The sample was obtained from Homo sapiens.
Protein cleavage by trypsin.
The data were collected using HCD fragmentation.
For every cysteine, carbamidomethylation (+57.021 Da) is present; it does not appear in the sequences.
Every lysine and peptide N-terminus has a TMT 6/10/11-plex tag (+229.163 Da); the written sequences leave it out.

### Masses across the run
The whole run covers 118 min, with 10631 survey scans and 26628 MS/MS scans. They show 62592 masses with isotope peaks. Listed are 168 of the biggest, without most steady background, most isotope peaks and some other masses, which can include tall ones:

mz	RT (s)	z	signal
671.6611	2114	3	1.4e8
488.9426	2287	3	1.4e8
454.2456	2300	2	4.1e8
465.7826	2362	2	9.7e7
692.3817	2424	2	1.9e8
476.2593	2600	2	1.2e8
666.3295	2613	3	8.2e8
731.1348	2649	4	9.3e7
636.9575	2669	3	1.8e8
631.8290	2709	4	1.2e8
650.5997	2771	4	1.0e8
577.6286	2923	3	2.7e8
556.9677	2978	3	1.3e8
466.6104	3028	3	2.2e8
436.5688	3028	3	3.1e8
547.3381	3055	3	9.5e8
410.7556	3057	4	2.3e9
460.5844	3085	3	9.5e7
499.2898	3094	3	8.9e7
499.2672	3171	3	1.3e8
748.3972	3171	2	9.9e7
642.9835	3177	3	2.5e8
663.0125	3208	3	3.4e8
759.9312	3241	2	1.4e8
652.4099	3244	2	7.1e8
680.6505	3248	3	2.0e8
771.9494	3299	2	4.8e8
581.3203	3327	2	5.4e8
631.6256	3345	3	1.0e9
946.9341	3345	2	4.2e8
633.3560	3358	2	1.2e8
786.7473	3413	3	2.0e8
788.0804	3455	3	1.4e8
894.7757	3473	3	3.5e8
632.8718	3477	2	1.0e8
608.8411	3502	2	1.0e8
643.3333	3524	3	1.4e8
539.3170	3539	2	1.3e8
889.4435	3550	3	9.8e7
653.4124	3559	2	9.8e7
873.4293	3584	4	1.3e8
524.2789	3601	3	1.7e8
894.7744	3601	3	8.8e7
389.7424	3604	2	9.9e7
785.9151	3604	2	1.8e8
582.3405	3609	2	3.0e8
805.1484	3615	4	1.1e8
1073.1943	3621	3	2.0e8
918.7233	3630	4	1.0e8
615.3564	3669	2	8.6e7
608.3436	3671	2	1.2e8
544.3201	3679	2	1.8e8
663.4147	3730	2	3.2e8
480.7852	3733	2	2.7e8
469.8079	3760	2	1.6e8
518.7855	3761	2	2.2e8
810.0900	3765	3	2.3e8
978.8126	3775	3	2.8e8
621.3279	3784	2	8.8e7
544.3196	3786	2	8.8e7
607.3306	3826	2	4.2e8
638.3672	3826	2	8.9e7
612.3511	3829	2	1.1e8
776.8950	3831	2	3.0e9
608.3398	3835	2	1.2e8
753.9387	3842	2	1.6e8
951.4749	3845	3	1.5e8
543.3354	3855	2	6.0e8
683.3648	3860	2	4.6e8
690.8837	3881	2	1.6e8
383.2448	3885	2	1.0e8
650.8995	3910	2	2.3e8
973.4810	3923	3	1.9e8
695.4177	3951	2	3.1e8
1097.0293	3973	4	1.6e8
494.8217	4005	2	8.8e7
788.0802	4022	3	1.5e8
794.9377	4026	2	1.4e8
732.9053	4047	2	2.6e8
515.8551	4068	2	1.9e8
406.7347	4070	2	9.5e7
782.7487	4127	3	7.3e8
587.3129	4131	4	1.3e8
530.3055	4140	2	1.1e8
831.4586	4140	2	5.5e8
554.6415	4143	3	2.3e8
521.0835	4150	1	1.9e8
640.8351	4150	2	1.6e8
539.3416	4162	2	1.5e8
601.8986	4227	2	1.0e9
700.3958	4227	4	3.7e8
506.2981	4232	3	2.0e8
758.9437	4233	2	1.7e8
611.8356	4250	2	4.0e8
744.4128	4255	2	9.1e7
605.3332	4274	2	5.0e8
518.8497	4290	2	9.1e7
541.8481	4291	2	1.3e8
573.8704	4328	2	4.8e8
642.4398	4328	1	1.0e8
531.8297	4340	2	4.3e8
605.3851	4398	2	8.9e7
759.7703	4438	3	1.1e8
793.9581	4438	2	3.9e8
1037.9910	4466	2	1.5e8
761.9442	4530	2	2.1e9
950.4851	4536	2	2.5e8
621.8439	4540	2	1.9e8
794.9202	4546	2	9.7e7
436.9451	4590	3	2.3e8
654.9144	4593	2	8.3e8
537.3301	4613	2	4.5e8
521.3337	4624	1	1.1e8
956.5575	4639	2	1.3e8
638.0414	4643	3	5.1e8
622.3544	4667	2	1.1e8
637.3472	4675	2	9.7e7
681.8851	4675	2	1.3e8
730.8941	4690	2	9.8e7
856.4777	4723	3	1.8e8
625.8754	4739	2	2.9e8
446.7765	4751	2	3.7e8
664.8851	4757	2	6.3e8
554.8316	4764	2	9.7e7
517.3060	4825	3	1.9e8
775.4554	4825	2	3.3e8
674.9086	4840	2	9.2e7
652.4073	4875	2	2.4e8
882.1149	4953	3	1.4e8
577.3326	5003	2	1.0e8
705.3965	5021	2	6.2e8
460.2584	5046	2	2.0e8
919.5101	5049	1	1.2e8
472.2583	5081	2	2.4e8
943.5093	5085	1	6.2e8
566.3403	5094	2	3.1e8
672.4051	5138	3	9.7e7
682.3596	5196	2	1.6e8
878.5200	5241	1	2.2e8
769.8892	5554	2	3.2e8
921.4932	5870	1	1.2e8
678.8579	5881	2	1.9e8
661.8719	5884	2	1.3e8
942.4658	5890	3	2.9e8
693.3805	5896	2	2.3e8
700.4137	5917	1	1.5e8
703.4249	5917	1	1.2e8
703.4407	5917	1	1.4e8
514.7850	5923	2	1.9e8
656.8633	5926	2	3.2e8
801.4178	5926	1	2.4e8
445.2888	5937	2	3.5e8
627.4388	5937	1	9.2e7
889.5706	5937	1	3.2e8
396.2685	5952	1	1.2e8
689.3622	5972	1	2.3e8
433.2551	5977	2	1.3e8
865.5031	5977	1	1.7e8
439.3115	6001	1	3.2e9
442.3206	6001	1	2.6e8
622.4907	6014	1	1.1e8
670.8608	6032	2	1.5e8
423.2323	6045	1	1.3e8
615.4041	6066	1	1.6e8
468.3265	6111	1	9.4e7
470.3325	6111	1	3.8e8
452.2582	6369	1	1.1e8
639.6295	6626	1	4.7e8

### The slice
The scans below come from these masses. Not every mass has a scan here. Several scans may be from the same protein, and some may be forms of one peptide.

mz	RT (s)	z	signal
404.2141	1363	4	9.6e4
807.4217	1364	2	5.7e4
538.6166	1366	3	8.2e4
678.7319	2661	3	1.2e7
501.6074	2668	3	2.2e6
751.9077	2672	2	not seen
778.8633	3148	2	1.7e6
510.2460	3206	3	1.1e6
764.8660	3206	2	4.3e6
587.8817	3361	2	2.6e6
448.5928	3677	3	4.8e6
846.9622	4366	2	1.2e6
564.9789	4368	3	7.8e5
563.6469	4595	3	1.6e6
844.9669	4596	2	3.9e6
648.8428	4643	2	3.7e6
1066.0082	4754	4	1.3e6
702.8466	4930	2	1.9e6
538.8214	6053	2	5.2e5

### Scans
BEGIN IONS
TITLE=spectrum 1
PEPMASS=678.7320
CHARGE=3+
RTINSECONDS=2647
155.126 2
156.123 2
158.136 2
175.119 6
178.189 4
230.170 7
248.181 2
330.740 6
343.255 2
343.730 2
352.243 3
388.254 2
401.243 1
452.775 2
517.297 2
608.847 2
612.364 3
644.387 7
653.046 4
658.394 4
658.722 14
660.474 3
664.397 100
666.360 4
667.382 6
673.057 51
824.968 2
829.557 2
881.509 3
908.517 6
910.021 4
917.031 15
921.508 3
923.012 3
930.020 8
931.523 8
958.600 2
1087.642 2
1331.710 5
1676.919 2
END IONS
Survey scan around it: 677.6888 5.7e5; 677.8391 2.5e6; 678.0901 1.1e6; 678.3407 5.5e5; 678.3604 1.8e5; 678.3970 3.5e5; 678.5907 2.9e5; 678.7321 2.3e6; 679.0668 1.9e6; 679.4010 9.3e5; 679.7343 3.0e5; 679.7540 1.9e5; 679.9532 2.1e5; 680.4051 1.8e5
Putative peptide: RIRYEEQ[Deamidated]RPSLK
Posterior probability: 0.55
Protein: Nexilin (NEXN, Q0ZGT2), if the peptide is right
Peak annotations: 608.847 [y8++], 824.968 [y11++], 829.557 [y5], 958.600 [y6], 1087.642 [y7]

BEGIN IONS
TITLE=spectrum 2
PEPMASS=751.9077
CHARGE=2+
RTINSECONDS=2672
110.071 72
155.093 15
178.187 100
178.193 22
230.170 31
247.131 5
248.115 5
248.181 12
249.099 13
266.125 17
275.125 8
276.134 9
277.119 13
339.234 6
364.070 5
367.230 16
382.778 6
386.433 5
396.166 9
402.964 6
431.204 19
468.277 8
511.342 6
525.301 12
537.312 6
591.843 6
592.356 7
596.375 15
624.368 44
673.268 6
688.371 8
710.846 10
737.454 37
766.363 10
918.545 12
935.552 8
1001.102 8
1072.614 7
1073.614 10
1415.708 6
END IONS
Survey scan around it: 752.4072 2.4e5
Putative peptide: HTGVIPTHHQF
Posterior probability: 0.99
Protein: Sorbin and SH3 domain-containing protein 1 (SORBS1, Q9BX66)
Peak annotations: 110.071 [immonium H], 230.170 [intact tag], 247.131 [internal HH-CO], 266.125 [internal HQ], 275.125 [internal HH], 276.134 [y2-H2O], 277.119 [y2-NH3], 339.234 [a1], 367.230 [b1], 431.204 [y3], 468.277 [b2], 525.301 [b3], 596.375 [a4], 624.368 [b4], 737.454 [b5], 766.363 [y6], 935.552 [b7], 1072.614 [b8]

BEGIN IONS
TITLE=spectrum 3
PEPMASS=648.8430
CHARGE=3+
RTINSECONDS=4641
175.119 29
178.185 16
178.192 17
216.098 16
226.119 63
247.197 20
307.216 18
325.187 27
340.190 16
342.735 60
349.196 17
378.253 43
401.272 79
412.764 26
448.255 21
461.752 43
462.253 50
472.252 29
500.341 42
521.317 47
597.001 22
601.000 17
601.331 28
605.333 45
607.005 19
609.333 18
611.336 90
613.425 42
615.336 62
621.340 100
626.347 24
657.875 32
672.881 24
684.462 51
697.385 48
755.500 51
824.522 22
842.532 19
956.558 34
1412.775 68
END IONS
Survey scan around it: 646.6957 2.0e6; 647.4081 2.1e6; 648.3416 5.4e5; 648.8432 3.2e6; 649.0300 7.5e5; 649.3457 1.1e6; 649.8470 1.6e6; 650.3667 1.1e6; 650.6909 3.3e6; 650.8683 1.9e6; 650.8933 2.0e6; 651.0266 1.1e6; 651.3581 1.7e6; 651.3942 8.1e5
Putative peptide: not identified

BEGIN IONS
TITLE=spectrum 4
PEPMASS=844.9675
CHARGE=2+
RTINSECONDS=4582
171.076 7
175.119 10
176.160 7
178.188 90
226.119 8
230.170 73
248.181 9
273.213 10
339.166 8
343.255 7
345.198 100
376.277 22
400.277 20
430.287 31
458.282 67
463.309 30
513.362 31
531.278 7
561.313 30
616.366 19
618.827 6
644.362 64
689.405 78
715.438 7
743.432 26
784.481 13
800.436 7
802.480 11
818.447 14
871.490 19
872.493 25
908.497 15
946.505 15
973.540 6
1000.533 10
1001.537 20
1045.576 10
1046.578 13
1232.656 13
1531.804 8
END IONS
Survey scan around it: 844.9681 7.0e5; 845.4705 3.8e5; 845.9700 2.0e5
Putative peptide: DIWVQEPESK
Posterior probability: 0.99
Protein: Amine oxidase [flavin-containing] A (MAOA, P21397)
Peak annotations: 230.170 [intact tag], 345.198 [b1], 376.277 [y1], 430.287 [a2], 458.282 [b2], 463.309 [y2], 616.366 [a3], 644.362 [b3], 689.405 [y4], 715.438 [a4], 743.432 [b4], 800.436 [y5-H2O], 818.447 [y5], 871.490 [b5], 946.505 [y6], 1000.533 [b6], 1045.576 [y7], 1046.578 [y7 iso1]

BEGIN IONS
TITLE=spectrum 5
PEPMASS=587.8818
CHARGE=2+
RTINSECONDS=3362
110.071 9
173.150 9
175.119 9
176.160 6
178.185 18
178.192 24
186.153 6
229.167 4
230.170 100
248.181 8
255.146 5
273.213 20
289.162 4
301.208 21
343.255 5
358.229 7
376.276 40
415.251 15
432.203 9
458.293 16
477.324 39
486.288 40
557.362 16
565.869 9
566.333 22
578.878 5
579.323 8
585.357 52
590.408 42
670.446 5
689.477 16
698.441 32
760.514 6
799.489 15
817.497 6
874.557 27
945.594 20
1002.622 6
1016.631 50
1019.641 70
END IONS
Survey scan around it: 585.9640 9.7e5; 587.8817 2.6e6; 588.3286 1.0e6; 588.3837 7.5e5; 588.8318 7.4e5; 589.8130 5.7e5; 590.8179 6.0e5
Putative peptide: AGGAVLTK
Posterior probability: 0.99
Protein: All-trans-retinol 13,14-reductase (RETSAT, Q6NUM9)
Peak annotations: 230.170 [intact tag], 273.213 [a1], 301.208 [b1], 358.229 [b2], 376.276 [y1], 415.251 [b3], 458.293 [a4], 477.324 [y2], 486.288 [b4], 557.362 [a5], 578.878 [p-H2O++], 585.357 [b5], 590.408 [y3], 670.446 [a6], 689.477 [y4], 698.441 [b6], 760.514 [y5], 799.489 [b7], 874.557 [y7]

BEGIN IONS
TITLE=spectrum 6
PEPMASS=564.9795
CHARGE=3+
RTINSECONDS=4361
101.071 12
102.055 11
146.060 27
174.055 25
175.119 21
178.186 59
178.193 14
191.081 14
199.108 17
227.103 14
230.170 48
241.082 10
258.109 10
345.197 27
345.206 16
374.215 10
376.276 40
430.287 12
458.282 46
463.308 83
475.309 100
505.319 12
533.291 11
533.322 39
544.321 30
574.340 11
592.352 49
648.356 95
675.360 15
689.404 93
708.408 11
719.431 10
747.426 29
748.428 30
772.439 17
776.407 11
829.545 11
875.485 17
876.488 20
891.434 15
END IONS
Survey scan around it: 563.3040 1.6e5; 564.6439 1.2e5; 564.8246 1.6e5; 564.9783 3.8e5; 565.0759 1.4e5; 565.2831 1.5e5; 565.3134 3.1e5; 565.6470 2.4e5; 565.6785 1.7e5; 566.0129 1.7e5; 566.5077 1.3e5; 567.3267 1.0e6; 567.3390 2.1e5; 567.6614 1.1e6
Relative to scan 4, the neutral mass is about 4.00 Da heavier. The peaks in common include that scan's b1, b2, y1, y2 and y4. Shifted by that mass: that scan's b3 to 648.356, b4 to 747.426, b5 to 875.485.
Putative peptide: DIW[Trp->Kynurenin]VQEPESK
Posterior probability: 0.90
Protein: Amine oxidase [flavin-containing] A (MAOA, P21397)
Peak annotations: 101.071 [immonium Q], 102.055 [immonium E], 199.108 [internal EP-CO], 227.103 [internal EP], 230.170 [intact tag], 258.109 [internal QE], 345.197 [b1], 345.206 [y4++], 376.276 [y1], 430.287 [a2], 458.282 [b2], 463.308 [y2], 574.340 [y3-H2O], 592.352 [y3], 648.356 [b3], 689.404 [y4], 719.431 [a4], 747.426 [b4], 875.485 [b5]

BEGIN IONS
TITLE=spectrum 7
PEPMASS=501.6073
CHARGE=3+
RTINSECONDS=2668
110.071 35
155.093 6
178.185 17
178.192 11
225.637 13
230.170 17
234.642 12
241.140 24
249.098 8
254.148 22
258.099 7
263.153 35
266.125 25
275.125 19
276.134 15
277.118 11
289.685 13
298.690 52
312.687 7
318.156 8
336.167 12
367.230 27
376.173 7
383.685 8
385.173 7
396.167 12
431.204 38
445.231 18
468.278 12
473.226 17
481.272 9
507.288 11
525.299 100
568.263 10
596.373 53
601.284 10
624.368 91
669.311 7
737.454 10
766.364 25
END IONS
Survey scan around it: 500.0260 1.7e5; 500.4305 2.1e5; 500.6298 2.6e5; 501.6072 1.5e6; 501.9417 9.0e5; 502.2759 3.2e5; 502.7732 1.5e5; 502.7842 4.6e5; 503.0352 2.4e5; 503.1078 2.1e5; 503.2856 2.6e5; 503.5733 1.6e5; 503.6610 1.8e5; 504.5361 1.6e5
Same neutral mass as scan 2, at another charge and at about the same time. The peaks in common include scan 2's b1, b2, b3, b4, b5, y3 and y6.
Putative peptide: HTGVIPTHHQF
Posterior probability: 0.99
Protein: Sorbin and SH3 domain-containing protein 1 (SORBS1, Q9BX66)
Peak annotations: 110.071 [immonium H], 225.637 [b2-H2O++], 230.170 [intact tag], 234.642 [b2++], 254.148 [b3-H2O++], 263.153 [b3++], 266.125 [internal HQ], 275.125 [internal HH], 276.134 [y2-H2O], 277.118 [y2-NH3], 312.687 [b4++], 318.156 [internal PTH-H2O], 336.167 [internal PTH], 367.230 [b1], 376.173 [internal THH], 383.685 [y6++], 431.204 [y3], 468.278 [b2], 473.226 [internal PTHH], 507.288 [b3-H2O], 525.299 [b3], 568.263 [y4], 596.373 [a4], 601.284 [internal PTHHQ], 624.368 [b4], 669.311 [y5], 737.454 [b5], 766.364 [y6]

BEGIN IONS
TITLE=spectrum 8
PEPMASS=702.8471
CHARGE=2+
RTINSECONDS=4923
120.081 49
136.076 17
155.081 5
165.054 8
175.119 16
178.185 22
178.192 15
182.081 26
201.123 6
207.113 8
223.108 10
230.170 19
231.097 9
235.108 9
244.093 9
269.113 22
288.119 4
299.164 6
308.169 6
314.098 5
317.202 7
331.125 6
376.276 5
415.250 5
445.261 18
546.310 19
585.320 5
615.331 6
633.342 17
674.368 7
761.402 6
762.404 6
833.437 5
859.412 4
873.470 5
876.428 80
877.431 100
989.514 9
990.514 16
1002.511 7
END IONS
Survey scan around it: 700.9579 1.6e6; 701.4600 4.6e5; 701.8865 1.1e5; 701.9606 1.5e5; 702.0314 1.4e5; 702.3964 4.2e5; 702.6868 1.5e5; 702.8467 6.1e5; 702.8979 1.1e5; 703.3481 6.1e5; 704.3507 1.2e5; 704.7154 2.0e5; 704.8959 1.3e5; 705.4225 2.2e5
Putative peptide: SQTSQDLFSY
Posterior probability: 0.99
Protein: Sorbin and SH3 domain-containing protein 1 (SORBS1, Q9BX66)
Peak annotations: 120.081 [immonium F], 136.076 [immonium Y], 182.081 [y1], 207.113 [internal FS-CO], 230.170 [intact tag], 235.108 [internal FS], 244.093 [internal QD], 269.113 [y2], 317.202 [b1], 331.125 [internal SQD], 445.261 [b2], 546.310 [b3], 615.331 [b4-H2O], 633.342 [b4], 761.402 [b5], 859.412 [b6-NH3], 876.428 [b6], 989.514 [b7]

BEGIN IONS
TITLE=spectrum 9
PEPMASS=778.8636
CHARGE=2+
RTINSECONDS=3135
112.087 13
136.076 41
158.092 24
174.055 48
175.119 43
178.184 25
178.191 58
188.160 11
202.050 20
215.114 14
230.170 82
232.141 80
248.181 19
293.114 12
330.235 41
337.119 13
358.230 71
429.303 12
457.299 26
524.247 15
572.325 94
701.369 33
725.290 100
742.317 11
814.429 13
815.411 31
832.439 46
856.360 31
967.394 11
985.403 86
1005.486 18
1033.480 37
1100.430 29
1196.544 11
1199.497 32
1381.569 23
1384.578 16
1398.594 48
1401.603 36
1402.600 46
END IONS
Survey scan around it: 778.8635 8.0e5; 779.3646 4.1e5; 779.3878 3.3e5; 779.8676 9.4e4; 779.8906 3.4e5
Putative peptide: QVDENW[Dioxidation]YEGR
Posterior probability: 0.90
Protein: Sorbin and SH3 domain-containing protein 1 (SORBS1, Q9BX66)
Peak annotations: 112.087 [immonium R-NH3], 136.076 [immonium Y], 158.092 [y1-NH3], 175.119 [y1], 215.114 [y2-NH3], 230.170 [intact tag], 232.141 [y2], 293.114 [internal YE], 330.235 [a1], 358.230 [b1], 429.303 [a2], 457.299 [b2], 524.247 [y4], 572.325 [b3], 701.369 [b4], 725.290 [y5-NH3], 742.317 [y5], 815.411 [b5], 856.360 [y6], 967.394 [y7-H2O], 985.403 [y7], 1005.486 [a6], 1033.480 [b6], 1100.430 [y8], 1196.544 [b7], 1199.497 [y9]

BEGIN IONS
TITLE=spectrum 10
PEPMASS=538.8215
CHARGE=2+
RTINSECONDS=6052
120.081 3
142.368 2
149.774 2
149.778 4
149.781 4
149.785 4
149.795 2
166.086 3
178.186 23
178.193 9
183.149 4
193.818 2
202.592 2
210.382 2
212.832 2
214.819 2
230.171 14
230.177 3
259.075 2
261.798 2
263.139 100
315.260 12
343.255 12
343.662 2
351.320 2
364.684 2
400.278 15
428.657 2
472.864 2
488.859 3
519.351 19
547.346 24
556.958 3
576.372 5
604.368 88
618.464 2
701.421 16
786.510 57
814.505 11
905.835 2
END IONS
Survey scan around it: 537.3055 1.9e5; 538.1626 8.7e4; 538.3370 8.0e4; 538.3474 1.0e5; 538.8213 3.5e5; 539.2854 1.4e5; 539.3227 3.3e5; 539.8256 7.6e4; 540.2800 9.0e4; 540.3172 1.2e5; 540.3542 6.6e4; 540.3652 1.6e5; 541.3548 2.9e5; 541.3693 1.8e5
Putative peptide: IGFGPIPF
Posterior probability: 0.99
Protein: Neurofilament heavy polypeptide (NEFH, P12036)
Peak annotations: 120.081 [immonium F], 166.086 [y1], 230.171 [intact tag], 263.139 [y2], 315.260 [a1], 343.255 [b1], 400.278 [b2], 519.351 [a3], 547.346 [b3], 576.372 [a4], 604.368 [b4], 701.421 [b5], 786.510 [a6], 814.505 [b6]

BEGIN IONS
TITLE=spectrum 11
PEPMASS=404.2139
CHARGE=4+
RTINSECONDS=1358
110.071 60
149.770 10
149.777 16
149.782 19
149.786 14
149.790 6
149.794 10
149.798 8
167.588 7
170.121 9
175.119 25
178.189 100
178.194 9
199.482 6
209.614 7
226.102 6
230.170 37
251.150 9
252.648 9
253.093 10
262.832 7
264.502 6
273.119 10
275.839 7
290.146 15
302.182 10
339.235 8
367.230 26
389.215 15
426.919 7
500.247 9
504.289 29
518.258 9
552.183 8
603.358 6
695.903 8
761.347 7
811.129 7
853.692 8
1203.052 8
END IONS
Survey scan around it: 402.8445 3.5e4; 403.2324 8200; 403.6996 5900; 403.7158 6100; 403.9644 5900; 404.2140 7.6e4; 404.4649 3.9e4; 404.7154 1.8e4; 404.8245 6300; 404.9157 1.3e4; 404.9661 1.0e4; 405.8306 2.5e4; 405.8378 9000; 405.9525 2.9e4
Putative peptide: HHVLHDQEVDR
Posterior probability: 0.99
Protein: 2-oxoglutarate dehydrogenase-like, mitochondrial (OGDHL, Q9ULD0)
Peak annotations: 110.071 [immonium H], 175.119 [y1], 230.170 [intact tag], 251.150 [internal LH], 252.648 [b2++], 253.093 [internal HD], 273.119 [y2-NH3], 290.146 [y2], 302.182 [b3++], 339.235 [a1], 367.230 [b1], 389.215 [y3], 500.247 [y4-H2O], 504.289 [b2], 518.258 [y4], 603.358 [b3], 761.347 [y6]

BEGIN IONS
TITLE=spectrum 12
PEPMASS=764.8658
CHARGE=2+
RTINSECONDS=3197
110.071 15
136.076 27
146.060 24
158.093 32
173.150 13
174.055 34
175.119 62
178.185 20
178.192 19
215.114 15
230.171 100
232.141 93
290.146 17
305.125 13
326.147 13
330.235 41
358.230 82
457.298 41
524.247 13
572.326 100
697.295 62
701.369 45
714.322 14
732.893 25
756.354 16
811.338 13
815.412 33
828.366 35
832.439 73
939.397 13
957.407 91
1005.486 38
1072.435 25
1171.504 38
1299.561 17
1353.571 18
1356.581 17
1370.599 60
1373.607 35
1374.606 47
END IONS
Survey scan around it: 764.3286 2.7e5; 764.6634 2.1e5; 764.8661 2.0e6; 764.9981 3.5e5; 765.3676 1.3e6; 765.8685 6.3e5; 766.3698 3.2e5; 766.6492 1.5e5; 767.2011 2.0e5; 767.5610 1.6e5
Relative to scan 9, the neutral mass is about 28.00 Da lighter. The peaks in common include that scan's b1, b2, b3, b4, b5, y1, y2 and y4. Moved by the same mass: that scan's b6 to 1005.486, y5 to 714.322, y6 to 828.366, y7 to 957.407, y8 to 1072.435.
Putative peptide: QVDENW[Trp->Kynurenin]YEGR
Posterior probability: 0.90
Protein: Sorbin and SH3 domain-containing protein 1 (SORBS1, Q9BX66)
Peak annotations: 136.076 [immonium Y], 158.093 [y1-NH3], 175.119 [y1], 215.114 [y2-NH3], 230.171 [intact tag], 232.141 [y2], 305.125 [internal NW[Trp->Kynurenin]], 330.235 [a1], 358.230 [b1], 457.298 [b2], 524.247 [y4], 572.326 [b3], 697.295 [y5-NH3], 701.369 [b4], 714.322 [y5], 756.354 [p-NH3++], 811.338 [y6-NH3], 815.412 [b5], 828.366 [y6], 939.397 [y7-H2O], 957.407 [y7], 1005.486 [b6], 1072.435 [y8], 1171.504 [y9]

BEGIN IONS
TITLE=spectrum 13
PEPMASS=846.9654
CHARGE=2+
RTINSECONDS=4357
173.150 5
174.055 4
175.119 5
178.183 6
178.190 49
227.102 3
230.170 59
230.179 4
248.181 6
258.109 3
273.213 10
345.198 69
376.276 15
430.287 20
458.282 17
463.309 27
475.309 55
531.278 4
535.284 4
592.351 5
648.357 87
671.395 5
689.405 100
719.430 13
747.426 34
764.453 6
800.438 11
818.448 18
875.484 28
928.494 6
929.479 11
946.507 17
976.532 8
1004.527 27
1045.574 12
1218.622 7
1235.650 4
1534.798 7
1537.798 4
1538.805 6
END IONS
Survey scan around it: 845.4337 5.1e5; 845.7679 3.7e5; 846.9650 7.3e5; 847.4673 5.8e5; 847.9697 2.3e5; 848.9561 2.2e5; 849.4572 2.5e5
The same neutral mass as scan 6, at another charge and at about the same time. Recurring here: scan 6's b2, b3, b4, b5, y1, y2, y3 and y4.
Putative peptide: DIW[Trp->Kynurenin]VQEPESK
Posterior probability: 0.90
Protein: Amine oxidase [flavin-containing] A (MAOA, P21397)
Peak annotations: 227.102 [internal EP], 230.170 [intact tag], 258.109 [internal QE], 345.198 [b1], 376.276 [y1], 430.287 [a2], 458.282 [b2], 463.309 [y2], 592.351 [y3], 648.357 [b3], 671.395 [y4-H2O], 689.405 [y4], 719.430 [a4], 747.426 [b4], 800.438 [y5-H2O], 818.448 [y5], 875.484 [b5], 928.494 [y6-H2O], 929.479 [y6-NH3], 946.507 [y6], 976.532 [a6], 1004.527 [b6], 1045.574 [y7], 1218.622 [y8-NH3], 1235.650 [y8]

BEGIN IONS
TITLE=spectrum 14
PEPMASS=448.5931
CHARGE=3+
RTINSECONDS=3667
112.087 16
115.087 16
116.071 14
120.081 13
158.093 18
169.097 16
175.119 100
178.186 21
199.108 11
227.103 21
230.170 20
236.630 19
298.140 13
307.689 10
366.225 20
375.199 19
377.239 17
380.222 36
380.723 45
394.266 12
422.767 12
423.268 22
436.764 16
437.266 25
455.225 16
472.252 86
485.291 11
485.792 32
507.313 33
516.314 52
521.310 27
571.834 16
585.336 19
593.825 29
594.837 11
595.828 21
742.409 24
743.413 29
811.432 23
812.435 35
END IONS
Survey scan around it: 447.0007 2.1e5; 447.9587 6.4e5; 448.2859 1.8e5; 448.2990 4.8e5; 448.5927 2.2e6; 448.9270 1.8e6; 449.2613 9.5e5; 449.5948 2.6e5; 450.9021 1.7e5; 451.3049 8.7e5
Putative peptide: FRPELPAER
Posterior probability: 0.99
Protein: Amine oxidase [flavin-containing] A (MAOA, P21397)
Peak annotations: 112.087 [immonium R-NH3], 120.081 [immonium F], 158.093 [y1-NH3], 169.097 [internal PA], 175.119 [y1], 199.108 [internal PE-CO], 227.103 [internal PE], 230.170 [intact tag], 236.630 [y4++], 298.140 [internal PAE], 375.199 [y3], 377.239 [b1], 380.222 [b4++], 436.764 [b5++], 455.225 [y4-NH3], 472.252 [y4], 485.291 [b6++], 516.314 [b2-NH3], 585.336 [y5], 742.409 [b4-NH3], 811.432 [y7]

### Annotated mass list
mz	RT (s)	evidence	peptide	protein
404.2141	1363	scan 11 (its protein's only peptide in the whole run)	HHVLHDQEVDR	OGDHL (rests on one peptide)
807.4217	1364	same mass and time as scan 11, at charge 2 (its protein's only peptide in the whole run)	HHVLHDQEVDR	OGDHL (rests on one peptide)
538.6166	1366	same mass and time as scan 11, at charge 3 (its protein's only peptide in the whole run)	HHVLHDQEVDR	OGDHL (rests on one peptide)
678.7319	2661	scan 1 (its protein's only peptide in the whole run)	RIRYEEQ[Deamidated]RPSLK (uncertain)	NEXN, if the peptide is right (rests on one peptide)
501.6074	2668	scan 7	HTGVIPTHHQF	SORBS1
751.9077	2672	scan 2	HTGVIPTHHQF	SORBS1
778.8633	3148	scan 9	QVDENW[Dioxidation]YEGR	SORBS1
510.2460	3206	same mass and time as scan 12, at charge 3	QVDENW[Trp->Kynurenin]YEGR	SORBS1
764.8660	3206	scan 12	QVDENW[Trp->Kynurenin]YEGR	SORBS1
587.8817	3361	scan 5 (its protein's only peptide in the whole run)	AGGAVLTK	RETSAT (rests on one peptide)
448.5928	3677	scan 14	FRPELPAER	MAOA
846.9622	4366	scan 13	DIW[Trp->Kynurenin]VQEPESK	MAOA
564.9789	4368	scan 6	DIW[Trp->Kynurenin]VQEPESK	MAOA
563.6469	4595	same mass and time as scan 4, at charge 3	DIWVQEPESK	MAOA
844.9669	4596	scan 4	DIWVQEPESK	MAOA
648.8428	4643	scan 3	unlabelled	-
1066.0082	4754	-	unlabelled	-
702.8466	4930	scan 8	SQTSQDLFSY	SORBS1
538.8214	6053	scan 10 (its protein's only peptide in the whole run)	IGFGPIPF	NEFH (rests on one peptide)

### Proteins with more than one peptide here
- Scans 2, 7, 8, 9 and 12: 3 peptides of Sorbin and SH3 domain-containing protein 1 (SORBS1, Q9BX66). These scans cover residues 761-771, 899-908 and 1227-1236 of its 1292 residues.
- Scans 4, 6, 13 and 14: 2 peptides of Amine oxidase [flavin-containing] A (MAOA, P21397). These scans cover residues 283-291 and 470-479 of its 527 residues.